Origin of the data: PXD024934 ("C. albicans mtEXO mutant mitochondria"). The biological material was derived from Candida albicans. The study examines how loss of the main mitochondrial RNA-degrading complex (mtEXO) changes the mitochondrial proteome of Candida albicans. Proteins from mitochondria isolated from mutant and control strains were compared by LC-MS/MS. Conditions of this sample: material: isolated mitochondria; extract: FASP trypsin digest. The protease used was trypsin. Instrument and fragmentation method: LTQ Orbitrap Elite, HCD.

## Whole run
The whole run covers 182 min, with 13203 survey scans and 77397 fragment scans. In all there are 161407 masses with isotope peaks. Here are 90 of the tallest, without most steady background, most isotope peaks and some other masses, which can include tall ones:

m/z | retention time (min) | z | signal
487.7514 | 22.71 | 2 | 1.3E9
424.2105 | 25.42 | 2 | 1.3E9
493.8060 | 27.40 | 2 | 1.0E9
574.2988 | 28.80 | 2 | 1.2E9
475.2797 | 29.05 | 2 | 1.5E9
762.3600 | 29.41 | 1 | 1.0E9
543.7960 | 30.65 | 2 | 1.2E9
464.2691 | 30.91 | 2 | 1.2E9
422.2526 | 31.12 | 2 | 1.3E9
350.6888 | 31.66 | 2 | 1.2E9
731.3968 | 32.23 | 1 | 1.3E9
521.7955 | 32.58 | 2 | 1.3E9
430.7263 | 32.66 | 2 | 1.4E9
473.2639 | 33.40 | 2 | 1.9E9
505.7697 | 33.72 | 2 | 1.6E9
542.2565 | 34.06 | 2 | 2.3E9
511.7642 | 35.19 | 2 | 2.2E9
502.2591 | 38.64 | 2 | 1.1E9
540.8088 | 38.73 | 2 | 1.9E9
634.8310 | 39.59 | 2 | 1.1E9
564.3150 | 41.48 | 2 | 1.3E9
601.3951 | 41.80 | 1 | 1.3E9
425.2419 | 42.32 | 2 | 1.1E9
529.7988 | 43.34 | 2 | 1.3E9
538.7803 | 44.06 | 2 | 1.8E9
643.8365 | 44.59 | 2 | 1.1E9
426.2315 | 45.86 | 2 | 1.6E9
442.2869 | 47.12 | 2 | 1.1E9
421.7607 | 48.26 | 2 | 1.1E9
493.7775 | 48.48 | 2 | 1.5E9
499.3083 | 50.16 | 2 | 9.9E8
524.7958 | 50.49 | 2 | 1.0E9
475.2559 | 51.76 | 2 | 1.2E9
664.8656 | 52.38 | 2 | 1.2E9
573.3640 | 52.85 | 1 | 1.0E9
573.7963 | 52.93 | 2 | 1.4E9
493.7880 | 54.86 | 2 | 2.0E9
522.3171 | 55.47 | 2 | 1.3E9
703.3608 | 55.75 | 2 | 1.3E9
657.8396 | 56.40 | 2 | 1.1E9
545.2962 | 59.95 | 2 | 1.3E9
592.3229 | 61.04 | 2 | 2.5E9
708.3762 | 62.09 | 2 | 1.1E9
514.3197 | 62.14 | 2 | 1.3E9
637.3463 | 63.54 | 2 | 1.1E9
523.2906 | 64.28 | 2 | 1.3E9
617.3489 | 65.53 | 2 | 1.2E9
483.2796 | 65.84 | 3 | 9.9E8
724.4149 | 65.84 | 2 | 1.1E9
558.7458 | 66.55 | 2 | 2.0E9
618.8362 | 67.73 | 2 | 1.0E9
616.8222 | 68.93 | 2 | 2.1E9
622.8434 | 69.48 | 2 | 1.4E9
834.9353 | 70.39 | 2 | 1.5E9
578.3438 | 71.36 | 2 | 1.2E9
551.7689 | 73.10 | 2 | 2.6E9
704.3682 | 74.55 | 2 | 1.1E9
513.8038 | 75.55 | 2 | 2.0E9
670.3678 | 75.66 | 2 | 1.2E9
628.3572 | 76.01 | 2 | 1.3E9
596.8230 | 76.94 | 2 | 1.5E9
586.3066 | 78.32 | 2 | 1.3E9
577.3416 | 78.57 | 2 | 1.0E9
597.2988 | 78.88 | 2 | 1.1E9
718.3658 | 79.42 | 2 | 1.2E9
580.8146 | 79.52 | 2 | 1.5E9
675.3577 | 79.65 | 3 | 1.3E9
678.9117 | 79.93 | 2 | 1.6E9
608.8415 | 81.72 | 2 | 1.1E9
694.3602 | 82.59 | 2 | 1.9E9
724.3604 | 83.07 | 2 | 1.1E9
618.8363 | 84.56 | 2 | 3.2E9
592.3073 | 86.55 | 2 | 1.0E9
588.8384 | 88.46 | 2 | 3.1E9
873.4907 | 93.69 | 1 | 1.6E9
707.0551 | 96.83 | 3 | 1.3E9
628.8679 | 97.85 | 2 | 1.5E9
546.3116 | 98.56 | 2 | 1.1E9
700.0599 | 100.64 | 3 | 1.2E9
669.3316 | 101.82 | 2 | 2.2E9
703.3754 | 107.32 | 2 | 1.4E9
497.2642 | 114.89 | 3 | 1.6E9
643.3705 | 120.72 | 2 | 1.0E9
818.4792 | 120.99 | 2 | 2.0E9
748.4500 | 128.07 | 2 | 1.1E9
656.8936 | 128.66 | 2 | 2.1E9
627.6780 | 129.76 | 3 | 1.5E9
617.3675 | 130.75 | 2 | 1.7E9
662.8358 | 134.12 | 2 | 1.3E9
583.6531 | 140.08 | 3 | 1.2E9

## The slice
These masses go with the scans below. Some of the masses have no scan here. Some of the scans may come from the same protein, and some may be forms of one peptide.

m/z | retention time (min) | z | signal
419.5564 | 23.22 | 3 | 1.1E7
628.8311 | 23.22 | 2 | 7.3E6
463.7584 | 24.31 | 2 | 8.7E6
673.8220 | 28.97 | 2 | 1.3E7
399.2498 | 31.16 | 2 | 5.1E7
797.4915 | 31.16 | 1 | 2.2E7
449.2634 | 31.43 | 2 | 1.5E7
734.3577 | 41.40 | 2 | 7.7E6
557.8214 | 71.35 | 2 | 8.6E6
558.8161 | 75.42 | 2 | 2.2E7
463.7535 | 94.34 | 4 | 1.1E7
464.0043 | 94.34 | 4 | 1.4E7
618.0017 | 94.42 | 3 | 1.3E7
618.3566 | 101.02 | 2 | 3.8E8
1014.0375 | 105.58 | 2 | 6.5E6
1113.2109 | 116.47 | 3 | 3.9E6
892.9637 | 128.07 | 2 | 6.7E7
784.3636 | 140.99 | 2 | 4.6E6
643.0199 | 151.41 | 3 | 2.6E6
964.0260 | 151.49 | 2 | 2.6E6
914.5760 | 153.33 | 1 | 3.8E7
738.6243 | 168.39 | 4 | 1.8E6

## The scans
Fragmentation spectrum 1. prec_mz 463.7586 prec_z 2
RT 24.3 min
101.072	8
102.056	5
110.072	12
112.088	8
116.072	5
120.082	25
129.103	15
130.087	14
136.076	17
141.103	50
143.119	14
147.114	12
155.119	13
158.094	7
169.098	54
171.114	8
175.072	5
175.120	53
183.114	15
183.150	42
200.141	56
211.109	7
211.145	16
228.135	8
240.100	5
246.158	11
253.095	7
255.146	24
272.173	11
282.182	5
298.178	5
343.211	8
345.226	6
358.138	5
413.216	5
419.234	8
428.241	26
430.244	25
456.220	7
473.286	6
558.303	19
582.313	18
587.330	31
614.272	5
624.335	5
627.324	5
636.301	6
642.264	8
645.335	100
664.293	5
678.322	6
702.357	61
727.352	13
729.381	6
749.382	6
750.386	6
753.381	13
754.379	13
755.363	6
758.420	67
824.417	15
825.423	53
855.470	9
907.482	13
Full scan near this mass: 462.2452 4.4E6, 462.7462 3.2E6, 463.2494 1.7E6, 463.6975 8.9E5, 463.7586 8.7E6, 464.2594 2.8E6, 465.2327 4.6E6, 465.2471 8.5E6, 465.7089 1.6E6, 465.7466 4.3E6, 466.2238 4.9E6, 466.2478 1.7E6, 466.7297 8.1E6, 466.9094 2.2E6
Assignments: 175.120 y1, 272.173 y2, 343.211 y3, 430.244 y4, 558.303 y5, 645.335 y6, 758.420 y7, 855.470 y8, 428.241 y8^2, 169.098 b2, 282.182 b3, 158.094 y1-NH3, 255.146 y2-NH3, 413.216 y4-NH3, 627.324 y6-H2O, 419.234 y8-H2O^2, 141.103 a2, 183.150 internal PL-CO, 211.145 internal PL, 298.178 internal PLS, 101.072 immonium Q, 112.088 immonium R-NH3
Proposed sequence: APLSQSAPR (99%)

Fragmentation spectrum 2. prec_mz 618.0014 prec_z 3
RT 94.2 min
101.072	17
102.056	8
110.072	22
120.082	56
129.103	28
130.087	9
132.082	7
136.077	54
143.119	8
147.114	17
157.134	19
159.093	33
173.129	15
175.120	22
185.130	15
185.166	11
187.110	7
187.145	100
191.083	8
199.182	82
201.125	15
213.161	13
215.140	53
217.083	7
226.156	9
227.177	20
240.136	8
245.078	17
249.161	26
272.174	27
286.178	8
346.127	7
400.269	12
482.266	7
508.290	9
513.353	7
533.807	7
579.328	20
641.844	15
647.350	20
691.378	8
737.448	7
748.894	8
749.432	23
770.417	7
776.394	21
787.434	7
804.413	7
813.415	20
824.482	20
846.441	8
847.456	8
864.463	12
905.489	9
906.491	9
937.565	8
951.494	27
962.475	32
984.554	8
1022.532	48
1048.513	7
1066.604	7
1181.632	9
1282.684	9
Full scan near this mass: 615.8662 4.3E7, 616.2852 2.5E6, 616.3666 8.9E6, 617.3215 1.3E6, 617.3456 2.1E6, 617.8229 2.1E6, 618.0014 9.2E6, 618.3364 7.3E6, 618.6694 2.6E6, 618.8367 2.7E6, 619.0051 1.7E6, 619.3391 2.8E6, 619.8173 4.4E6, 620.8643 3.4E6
Assignments: 175.120 y1, 272.174 y2, 400.269 y3, 513.353 y4, 737.448 y6, 824.482 y7, 937.565 y8, 1066.604 y9, 533.807 y9^2, 1181.632 y10, 1282.684 y11, 641.844 y11^2, 691.378 y12^2, 748.894 y13^2, 813.415 y14^2, 227.177 b2, 804.413 y14-H2O^2, 199.182 a2, 346.127 internal TDE, 102.056 immonium E, 110.072 immonium H
Proposed sequence: LIEDVTDELSSHLKPR (99%)
Likely interfering peptide: TLASDGIAGLYR [z=2] - 215.140 b2, 286.178 b3, 508.290 y4, 579.328 y5, 749.432 y7, 864.463 y8, 951.494 y9, 1022.532 y10

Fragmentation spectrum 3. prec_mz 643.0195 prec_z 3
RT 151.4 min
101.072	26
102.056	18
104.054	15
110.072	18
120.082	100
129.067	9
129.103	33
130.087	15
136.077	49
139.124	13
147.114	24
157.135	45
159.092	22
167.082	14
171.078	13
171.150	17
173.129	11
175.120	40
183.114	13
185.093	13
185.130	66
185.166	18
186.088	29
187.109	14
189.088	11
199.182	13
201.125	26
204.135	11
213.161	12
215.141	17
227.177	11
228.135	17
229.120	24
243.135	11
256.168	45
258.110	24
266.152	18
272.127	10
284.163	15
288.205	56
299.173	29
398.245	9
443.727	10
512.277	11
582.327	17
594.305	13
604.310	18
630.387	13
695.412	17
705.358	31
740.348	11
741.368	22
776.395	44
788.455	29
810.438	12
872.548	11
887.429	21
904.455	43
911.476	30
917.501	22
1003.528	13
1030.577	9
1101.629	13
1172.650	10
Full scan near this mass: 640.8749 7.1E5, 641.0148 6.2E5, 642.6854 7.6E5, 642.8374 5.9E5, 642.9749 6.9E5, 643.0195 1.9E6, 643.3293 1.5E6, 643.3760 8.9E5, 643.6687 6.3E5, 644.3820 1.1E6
Assignments: 175.120 y1, 288.205 y2, 604.310 y5, 705.358 y6, 776.395 y7, 904.455 y8, 1003.528 y9, 229.120 b2, 512.277 b5, 810.438 b8, 887.429 y8-NH3, 443.727 y8-H2O^2, 201.125 a2, 266.152 internal PSV-H2O, 284.163 internal PSV, 299.173 internal IGQ, 398.245 internal VIGQ, 582.327 internal PSVIGQ, 101.072 immonium Q
Proposed sequence: LDPSVIGQLVQATSNDIR selected as M+1 (99%)

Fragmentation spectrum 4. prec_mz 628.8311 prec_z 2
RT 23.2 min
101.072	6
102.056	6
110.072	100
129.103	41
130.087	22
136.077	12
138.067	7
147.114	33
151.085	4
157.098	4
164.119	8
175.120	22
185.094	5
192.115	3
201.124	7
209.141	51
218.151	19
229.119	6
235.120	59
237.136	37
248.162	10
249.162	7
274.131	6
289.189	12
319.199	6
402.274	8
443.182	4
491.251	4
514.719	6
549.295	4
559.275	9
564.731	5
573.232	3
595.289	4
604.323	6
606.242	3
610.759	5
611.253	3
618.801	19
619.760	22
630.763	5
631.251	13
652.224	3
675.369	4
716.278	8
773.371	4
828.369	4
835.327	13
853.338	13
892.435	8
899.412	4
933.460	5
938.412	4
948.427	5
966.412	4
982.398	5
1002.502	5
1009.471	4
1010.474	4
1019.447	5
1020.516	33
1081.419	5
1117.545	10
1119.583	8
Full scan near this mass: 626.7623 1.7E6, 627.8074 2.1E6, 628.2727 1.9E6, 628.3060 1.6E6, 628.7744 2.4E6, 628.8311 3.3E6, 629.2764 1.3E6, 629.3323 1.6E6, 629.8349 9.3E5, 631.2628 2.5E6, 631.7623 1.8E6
Assignments: 147.114 y1, 248.162 y2, 319.199 y3, 549.295 y5, 892.435 y8, 1020.516 y9, 1119.583 y10, 237.136 b2, 595.289 b5, 129.103 y1-H2O, 130.087 y1-NH3, 1002.502 y9-H2O, 209.141 a2, 201.124 internal DI-CO, 229.119 internal DI, 102.056 immonium E, 110.072 immonium H
Proposed sequence: HVKDDITEATK (99%)
Likely interfering peptide: HPSEESADIAAK [z=2] - 218.151 y2, 235.120 b2, 289.189 y3, 402.274 y4, 675.369 y7, 853.338 b8, 933.460 y9, 1117.545 y11

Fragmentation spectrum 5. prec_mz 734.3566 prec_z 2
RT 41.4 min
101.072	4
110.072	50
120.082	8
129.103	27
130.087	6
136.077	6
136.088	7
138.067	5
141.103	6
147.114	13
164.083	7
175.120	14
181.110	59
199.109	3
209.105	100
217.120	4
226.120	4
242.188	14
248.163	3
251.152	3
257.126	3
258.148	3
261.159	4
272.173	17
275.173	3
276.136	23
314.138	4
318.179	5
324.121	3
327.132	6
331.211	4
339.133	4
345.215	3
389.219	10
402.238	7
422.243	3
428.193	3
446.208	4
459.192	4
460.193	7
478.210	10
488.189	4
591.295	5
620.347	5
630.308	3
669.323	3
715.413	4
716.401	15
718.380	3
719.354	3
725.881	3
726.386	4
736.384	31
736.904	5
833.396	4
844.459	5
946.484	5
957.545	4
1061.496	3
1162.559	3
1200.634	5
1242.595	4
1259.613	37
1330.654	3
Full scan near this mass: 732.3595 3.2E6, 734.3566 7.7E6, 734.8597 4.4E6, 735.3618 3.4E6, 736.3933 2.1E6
Assignments: 147.114 y1, 261.159 y2, 318.179 y3, 478.210 y4, 591.295 y5, 719.354 y6, 833.396 y7, 946.484 y8, 1162.559 y10, 1259.613 y11, 630.308 y11^2, 1330.654 y12, 209.105 b2, 129.103 y1-H2O, 130.087 y1-NH3, 1242.595 y11-NH3, 181.110 a2, 199.109 internal PT, 314.138 internal PTD, 669.323 internal PTDLNQ, 101.072 immonium Q, 110.072 immonium H
Proposed sequence: HAPTDLNQLC(cam)GNK (99%)

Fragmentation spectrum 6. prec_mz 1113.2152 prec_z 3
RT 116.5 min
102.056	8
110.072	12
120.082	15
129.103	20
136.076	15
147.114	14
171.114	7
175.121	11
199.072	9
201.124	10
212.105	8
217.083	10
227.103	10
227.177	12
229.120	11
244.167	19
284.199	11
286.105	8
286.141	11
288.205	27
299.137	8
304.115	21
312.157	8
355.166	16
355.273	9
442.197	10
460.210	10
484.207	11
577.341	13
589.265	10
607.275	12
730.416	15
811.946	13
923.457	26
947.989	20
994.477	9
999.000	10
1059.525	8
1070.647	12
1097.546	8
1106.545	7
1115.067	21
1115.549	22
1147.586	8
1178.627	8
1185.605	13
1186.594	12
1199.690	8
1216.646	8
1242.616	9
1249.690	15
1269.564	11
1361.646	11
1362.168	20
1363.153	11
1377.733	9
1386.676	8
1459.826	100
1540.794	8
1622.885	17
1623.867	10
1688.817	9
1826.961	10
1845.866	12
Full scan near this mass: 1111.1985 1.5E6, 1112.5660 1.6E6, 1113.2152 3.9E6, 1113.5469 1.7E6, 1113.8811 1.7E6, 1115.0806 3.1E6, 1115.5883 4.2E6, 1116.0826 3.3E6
Assignments: 147.114 y1, 1185.605 y11, 1242.616 y12, 1097.546 y21^2, 1361.646 y26^2, 217.083 b2, 129.103 y1-H2O, 201.124 y2-NH3, 199.072 b2-H2O, 312.157 b3-H2O, 484.207 b5-H2O, 102.056 a1, 110.072 immonium H
Proposed sequence: ESIDGLGNEEVESVVISHEAGPPTDSDIELAK selected as M+1 (55%)

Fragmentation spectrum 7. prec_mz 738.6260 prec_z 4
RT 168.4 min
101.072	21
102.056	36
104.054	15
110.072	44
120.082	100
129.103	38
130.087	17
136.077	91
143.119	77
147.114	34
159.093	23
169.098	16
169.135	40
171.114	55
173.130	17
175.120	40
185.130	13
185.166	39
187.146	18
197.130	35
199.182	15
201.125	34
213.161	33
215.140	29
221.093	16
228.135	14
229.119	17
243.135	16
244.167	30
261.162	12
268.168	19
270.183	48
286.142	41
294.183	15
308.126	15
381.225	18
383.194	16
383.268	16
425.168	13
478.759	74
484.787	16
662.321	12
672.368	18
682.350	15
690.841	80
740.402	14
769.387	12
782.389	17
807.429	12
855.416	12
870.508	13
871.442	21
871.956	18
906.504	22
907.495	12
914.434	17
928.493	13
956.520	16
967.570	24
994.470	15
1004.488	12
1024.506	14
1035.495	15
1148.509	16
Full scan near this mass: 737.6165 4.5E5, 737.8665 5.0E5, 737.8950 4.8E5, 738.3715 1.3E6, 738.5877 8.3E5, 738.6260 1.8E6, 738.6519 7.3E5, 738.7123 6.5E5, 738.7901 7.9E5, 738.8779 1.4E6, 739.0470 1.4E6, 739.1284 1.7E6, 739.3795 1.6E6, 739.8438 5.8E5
Assignments: 147.114 y1, 244.167 y2, 994.470 y8, 662.321 y11^2, 769.387 y13^2, 129.103 y1-H2O, 130.087 y1-NH3, 102.056 immonium E, 104.054 immonium M, 120.082 immonium F
Proposed sequence: TGLNMDKLEEAVITLSELC(cam)DFKAEPK (60%)

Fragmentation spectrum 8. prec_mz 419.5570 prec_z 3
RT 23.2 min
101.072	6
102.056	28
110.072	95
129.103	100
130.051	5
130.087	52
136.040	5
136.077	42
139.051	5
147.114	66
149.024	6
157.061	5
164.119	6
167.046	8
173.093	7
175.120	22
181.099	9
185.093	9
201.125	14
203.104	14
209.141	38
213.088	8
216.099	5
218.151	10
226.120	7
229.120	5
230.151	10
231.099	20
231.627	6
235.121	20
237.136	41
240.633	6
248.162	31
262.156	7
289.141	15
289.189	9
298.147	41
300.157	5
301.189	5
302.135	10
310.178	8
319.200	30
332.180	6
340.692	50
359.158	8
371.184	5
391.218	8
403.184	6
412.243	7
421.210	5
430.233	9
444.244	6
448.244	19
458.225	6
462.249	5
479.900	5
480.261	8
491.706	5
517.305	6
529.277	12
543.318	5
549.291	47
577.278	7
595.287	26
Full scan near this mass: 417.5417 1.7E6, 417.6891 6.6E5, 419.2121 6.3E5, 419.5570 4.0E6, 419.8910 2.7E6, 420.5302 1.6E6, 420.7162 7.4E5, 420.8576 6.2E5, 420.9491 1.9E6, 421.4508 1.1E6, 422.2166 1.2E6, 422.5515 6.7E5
Same neutral mass as scan 4, at another charge and at about the same time. Recurring here: that scan's b2, b5, y1, y2, y3 and y5.
Assignments: 147.114 y1, 248.162 y2, 319.200 y3, 448.244 y4, 549.291 y5, 237.136 b2, 480.261 b4, 240.633 b4^2, 595.287 b5, 298.147 b5^2, 129.103 y1-H2O, 130.087 y1-NH3, 230.151 y2-H2O, 301.189 y3-H2O, 430.233 y4-H2O, 462.249 b4-H2O, 231.627 b4-H2O^2, 577.278 b5-H2O, 289.141 b5-H2O^2, 209.141 a2, 173.093 internal AT, 201.125 internal DI-CO, 203.104 internal TE-CO, 213.088 internal TE-H2O, 229.120 internal DI, 231.099 internal TE, 302.135 internal TEA, 359.158 internal KDD, 403.184 internal TEAT, 458.225 internal VKDD, 102.056 immonium E, 110.072 immonium H
Proposed sequence: HVKDDITEATK (99%)

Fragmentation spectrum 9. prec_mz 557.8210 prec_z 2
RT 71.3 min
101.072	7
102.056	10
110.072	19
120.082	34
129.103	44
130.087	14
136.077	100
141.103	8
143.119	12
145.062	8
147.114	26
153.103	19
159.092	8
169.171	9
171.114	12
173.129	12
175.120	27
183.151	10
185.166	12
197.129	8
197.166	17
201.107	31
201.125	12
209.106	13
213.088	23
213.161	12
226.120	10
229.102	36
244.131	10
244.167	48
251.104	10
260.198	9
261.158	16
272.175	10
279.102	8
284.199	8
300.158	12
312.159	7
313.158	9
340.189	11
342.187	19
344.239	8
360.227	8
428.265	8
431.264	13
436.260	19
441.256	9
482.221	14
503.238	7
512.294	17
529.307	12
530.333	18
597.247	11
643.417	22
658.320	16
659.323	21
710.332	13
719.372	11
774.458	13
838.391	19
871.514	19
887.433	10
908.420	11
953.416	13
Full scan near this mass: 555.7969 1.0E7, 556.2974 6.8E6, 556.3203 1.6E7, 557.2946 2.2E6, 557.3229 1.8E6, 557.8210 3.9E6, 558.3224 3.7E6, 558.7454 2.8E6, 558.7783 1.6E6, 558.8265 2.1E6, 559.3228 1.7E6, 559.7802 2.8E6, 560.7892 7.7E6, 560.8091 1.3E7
Assignments: 147.114 y1, 261.158 y2, 360.227 y3, 431.264 y4, 530.333 y5, 643.417 y6, 774.458 y7, 871.514 y8, 436.260 y8^2, 145.062 b2, 244.131 b3, 129.103 y1-H2O, 130.087 y1-NH3, 226.120 b3-H2O
Proposed sequence: SGVPMIVAVNK (99%)
Likely interfering peptide: YDGALDC(cam)FR [z=2] - 175.120 y1, 279.102 b2, 482.221 y3, 597.247 y4, 710.332 y5, 838.391 y7, 953.416 y8

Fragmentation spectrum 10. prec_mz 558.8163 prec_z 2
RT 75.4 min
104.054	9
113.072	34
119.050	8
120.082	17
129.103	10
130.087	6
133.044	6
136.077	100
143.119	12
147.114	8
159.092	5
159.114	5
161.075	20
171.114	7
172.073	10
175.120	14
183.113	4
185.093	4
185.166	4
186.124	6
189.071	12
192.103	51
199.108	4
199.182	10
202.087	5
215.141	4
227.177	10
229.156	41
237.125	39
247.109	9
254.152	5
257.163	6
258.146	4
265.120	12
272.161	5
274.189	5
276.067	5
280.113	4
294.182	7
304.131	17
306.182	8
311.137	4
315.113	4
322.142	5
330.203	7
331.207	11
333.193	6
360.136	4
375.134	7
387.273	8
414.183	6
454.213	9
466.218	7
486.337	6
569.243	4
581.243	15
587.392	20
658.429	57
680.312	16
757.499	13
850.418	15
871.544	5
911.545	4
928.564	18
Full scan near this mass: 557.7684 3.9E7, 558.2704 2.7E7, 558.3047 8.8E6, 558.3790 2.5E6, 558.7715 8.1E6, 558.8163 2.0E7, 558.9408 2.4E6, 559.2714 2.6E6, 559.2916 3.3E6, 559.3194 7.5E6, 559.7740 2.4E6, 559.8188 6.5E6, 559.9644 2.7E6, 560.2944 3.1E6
Assignments: 175.120 y1, 274.189 y2, 387.273 y3, 587.392 y5, 658.429 y6, 757.499 y7, 871.544 y8, 928.564 y9, 189.071 b2, 360.136 b4, 257.163 y2-NH3, 911.545 y9-NH3, 161.075 a2, 254.152 internal VAT-H2O, 272.161 internal VAT, 104.054 immonium M
Proposed sequence: GMGNVATVLVR (99%)

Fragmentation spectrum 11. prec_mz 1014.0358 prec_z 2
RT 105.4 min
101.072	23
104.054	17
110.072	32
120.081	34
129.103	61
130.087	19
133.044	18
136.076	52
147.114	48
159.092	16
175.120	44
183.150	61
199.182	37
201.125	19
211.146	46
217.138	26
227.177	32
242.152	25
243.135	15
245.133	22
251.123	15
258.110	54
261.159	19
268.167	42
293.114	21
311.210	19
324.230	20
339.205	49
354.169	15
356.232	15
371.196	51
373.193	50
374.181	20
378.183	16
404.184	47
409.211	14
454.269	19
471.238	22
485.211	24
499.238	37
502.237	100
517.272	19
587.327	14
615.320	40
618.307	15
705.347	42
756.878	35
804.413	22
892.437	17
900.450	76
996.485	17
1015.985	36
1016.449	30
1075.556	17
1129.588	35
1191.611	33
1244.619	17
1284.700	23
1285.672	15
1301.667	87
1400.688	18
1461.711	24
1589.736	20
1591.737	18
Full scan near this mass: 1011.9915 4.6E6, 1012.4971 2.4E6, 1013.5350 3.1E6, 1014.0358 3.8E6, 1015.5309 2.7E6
Assignments: 175.120 y1, 892.437 y7, 227.177 b2, 199.182 a2, 120.081 immonium F, 136.076 immonium Y, 159.092 immonium W
Proposed sequence: LLLGTYASGEKPGTFEWR selected as M+2 (35%)

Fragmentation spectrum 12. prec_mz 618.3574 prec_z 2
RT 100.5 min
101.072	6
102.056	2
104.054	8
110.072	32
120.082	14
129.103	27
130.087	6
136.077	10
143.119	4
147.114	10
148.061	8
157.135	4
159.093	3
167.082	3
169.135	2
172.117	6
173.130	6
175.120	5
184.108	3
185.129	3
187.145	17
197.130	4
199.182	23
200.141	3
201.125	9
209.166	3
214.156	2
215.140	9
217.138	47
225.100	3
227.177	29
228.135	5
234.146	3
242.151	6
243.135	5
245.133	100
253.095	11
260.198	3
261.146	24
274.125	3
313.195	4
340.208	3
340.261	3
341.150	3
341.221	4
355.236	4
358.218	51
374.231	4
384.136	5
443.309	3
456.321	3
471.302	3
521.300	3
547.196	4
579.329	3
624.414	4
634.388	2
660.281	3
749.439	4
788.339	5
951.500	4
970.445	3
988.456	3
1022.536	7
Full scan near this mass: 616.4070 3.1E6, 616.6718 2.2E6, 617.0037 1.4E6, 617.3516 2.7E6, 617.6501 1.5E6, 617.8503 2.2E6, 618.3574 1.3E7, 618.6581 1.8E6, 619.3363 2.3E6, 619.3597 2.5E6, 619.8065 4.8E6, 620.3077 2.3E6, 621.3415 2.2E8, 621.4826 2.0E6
Assignments: none
Proposed sequence: unidentified

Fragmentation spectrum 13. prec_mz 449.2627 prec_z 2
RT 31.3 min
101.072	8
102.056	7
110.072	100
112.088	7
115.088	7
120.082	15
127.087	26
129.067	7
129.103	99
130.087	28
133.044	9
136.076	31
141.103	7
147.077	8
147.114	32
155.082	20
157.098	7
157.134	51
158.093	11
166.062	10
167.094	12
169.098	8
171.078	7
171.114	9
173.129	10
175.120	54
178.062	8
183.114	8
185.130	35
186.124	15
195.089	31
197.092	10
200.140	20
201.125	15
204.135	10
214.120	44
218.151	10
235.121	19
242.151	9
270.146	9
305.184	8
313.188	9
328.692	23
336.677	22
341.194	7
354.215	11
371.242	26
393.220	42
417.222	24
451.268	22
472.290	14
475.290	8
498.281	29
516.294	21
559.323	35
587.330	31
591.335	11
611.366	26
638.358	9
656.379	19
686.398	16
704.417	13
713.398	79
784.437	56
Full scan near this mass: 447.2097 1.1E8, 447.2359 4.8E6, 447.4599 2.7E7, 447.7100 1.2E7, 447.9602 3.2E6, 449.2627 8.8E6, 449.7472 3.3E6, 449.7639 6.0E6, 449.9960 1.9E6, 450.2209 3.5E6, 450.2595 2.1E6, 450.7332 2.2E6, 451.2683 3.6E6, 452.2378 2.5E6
Assignments: 175.120 y1, 371.242 y3, 472.290 y4, 559.323 y5, 656.379 y6, 328.692 y6^2, 713.398 y7, 784.437 y8, 185.130 b2, 242.151 b3, 158.093 y1-NH3, 354.215 y3-NH3, 157.134 a2, 112.088 immonium R-NH3
Proposed sequence: IAGPSTPVR (99%)

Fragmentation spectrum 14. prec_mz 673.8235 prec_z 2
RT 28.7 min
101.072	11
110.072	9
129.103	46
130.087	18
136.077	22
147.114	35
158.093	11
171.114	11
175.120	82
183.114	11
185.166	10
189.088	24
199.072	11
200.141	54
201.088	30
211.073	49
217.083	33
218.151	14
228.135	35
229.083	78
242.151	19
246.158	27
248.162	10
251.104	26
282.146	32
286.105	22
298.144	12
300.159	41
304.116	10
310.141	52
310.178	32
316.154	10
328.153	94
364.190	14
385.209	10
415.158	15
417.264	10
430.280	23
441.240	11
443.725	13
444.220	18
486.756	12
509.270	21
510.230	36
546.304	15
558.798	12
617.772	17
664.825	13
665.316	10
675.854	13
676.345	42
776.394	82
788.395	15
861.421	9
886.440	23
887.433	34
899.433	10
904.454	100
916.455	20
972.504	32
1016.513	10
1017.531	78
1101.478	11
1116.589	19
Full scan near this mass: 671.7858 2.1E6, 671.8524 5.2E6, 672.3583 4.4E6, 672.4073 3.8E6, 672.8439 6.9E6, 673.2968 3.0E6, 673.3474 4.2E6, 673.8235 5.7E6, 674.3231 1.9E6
Assignments: 147.114 y1, 248.162 y2, 972.504 y8, 486.756 y8^2, 217.083 b2, 304.116 b3, 129.103 y1-H2O, 130.087 y1-NH3, 199.072 b2-H2O, 286.105 b3-H2O, 189.088 a2, 664.825 prec-H2O^2, 665.316 prec-NH3^2, 101.072 immonium Q
Proposed sequence: SESAPLQQEETK (70%)

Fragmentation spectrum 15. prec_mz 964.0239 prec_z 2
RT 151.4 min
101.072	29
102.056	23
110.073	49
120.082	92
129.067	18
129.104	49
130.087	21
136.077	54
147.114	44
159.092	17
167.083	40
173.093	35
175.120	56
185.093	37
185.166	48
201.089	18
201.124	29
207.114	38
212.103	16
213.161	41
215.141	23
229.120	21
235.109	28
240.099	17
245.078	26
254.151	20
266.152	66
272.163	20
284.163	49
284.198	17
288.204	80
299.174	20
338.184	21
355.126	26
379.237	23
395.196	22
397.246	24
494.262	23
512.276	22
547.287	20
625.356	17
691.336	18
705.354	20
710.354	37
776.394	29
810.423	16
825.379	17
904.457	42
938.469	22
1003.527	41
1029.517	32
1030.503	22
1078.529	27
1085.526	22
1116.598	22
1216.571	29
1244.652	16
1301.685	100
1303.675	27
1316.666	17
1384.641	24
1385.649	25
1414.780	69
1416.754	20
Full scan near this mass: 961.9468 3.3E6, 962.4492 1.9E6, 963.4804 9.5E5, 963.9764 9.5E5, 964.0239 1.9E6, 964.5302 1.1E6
Assignments: 175.120 y1, 288.204 y2, 705.354 y6, 776.394 y7, 904.457 y8, 1003.527 y9, 1116.598 y10, 1244.652 y11, 1301.685 y12, 1414.780 y13, 229.120 b2, 512.276 b5, 625.356 b6, 810.423 b8, 395.196 b4-H2O, 494.262 b5-H2O, 201.124 a2, 266.152 internal PSV-H2O, 284.163 internal PSV, 299.174 internal IGQ, 397.246 internal PSVI, 101.072 immonium Q
Proposed sequence: LDPSVIGQLVQATSNDIR selected as M+1 (99%)

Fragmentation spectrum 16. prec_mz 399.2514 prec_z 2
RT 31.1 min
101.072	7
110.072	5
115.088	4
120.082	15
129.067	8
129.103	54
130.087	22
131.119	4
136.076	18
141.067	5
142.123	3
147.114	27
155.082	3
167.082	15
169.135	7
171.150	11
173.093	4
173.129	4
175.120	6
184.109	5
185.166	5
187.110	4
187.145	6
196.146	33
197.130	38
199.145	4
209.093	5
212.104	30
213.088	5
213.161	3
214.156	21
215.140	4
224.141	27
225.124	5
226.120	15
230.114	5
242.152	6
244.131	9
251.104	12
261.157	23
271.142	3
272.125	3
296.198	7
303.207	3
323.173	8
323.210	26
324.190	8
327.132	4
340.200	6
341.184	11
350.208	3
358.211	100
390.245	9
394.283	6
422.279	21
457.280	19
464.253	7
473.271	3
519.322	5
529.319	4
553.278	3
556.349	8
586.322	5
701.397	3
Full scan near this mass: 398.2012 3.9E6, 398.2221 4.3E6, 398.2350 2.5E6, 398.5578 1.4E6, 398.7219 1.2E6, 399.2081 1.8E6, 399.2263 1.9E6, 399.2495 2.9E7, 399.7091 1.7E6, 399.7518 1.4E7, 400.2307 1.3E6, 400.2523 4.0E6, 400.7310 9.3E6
Assignments: 147.114 y1, 556.349 y5, 242.152 b2, 457.280 b4, 129.103 y1-H2O, 130.087 y1-NH3, 323.210 y3-H2O, 324.190 y3-NH3, 224.141 b2-H2O, 225.124 b2-NH3, 101.072 a1, 214.156 a2, 390.245 prec-H2O^2
Proposed sequence: QIKSPPK (85%)

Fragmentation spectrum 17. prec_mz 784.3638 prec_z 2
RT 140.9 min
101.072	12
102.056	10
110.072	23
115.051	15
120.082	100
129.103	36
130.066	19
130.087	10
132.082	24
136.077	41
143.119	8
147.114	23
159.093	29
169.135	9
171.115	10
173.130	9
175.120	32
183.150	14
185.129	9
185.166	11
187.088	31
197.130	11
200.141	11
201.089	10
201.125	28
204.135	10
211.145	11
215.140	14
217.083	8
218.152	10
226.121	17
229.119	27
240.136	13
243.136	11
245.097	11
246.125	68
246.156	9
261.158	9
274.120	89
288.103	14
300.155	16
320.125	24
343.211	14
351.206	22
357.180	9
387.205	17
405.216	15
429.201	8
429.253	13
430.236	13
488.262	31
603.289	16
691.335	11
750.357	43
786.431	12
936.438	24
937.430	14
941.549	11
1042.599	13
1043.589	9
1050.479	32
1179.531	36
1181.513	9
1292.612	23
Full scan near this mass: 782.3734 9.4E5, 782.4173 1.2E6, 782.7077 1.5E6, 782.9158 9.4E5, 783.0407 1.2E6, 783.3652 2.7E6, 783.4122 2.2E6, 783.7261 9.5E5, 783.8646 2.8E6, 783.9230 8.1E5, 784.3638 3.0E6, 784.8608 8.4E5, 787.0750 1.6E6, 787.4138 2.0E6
Assignments: 175.120 y1, 246.156 y2, 488.262 y4, 603.289 y5, 750.357 y6, 936.438 y7, 1050.479 y8, 1179.531 y9, 1292.612 y10, 274.120 b2, 387.205 b3, 246.125 a2, 215.140 internal LE-CO, 243.136 internal LE, 357.180 internal LEN, 101.072 immonium Q, 102.056 immonium E, 120.082 immonium F, 159.093 immonium W
Proposed sequence: SWLENWFDNQAR selected as M+2 (99%)

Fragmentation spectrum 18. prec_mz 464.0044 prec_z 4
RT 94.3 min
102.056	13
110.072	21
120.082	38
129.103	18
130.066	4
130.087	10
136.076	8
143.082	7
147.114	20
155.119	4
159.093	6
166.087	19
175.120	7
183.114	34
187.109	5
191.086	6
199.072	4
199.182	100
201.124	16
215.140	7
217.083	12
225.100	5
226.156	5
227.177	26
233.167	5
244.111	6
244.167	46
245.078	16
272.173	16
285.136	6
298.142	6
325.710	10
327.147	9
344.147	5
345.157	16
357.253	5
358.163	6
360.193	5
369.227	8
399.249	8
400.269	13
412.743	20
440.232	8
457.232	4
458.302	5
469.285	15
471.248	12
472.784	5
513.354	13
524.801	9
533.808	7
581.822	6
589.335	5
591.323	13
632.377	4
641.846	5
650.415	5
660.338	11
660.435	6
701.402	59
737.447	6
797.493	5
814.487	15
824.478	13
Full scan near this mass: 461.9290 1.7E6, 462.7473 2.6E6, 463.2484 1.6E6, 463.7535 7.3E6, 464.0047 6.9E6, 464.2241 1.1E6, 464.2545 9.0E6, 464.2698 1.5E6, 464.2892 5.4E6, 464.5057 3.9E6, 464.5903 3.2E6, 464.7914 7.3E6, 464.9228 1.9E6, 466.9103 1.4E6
Assignments: 175.120 y1, 272.173 y2, 400.269 y3, 513.354 y4, 650.415 y5, 325.710 y5^2, 737.447 y6, 369.227 y6^2, 824.478 y7, 412.743 y7^2, 469.285 y8^2, 533.808 y9^2, 591.323 y10^2, 641.846 y11^2, 227.177 b2, 471.248 b4, 524.801 y9-H2O^2, 199.182 a2, 344.147 internal EDV, 358.163 internal IED, 457.232 internal IEDV, 102.056 immonium E, 110.072 immonium H
Proposed sequence: LIEDVTDELSSHLKPR selected as M+1 (99%)

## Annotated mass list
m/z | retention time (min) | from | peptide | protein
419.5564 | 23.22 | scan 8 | HVKDDITEATK | IFM1
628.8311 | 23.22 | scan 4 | HVKDDITEATK | IFM1
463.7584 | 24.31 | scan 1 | APLSQSAPR | IFM1
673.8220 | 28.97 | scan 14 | SESAPLQQEETK (uncertain) | MDN1, if the peptide is right
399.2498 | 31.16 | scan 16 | QIKSPPK | MDN1
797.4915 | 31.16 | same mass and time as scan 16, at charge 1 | QIKSPPK | MDN1
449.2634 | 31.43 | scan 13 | IAGPSTPVR | IFM1
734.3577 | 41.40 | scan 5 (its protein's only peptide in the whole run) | HAPTDLNQLC(cam)GNK | RFC1 (rests on one peptide)
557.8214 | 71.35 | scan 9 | SGVPMIVAVNK | IFM1
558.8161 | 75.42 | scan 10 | GMGNVATVLVR | IFM1
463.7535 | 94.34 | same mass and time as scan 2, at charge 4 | LIEDVTDELSSHLKPR | IFM1
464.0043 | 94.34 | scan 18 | LIEDVTDELSSHLKPR selected as M+1 | IFM1
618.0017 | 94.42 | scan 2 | LIEDVTDELSSHLKPR | IFM1
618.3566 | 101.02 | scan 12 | unknown | -
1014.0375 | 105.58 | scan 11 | LLLGTYASGEKPGTFEWR selected as M+2 (only a guess) | MDN1, if the peptide is right
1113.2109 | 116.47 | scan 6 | ESIDGLGNEEVESVVISHEAGPPTDSDIELAK selected as M+1 (uncertain) | IFM1, if the peptide is right
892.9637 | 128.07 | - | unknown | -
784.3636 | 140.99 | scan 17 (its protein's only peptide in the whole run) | SWLENWFDNQAR selected as M+2 | RFC1 (rests on one peptide)
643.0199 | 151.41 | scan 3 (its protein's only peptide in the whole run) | LDPSVIGQLVQATSNDIR selected as M+1 | RFC1 (rests on one peptide)
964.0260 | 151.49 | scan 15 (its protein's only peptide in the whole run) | LDPSVIGQLVQATSNDIR selected as M+1 | RFC1 (rests on one peptide)
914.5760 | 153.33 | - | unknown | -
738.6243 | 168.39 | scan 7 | TGLNMDKLEEAVITLSELC(cam)DFKAEPK (uncertain) | IFM1, if the peptide is right

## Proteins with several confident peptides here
- Scans 1, 2, 4, 8, 9, 10, 13 and 18: 6 peptides of Translation initiation factor IF-2, mitochondrial (IFM1, Q5A5B3). These scans cover residues 131-139, 337-347, 426-436, 468-476, 649-664 and 725-735 of its 767 residues. Scans 6 and 7 may belong here too.
- Scans 3, 5, 15 and 17: 3 peptides of Replication factor C subunit 1 (RFC1, A0A1D8PHI0). These scans cover residues 341-353, 361-372 and 537-554 of its 888 residues.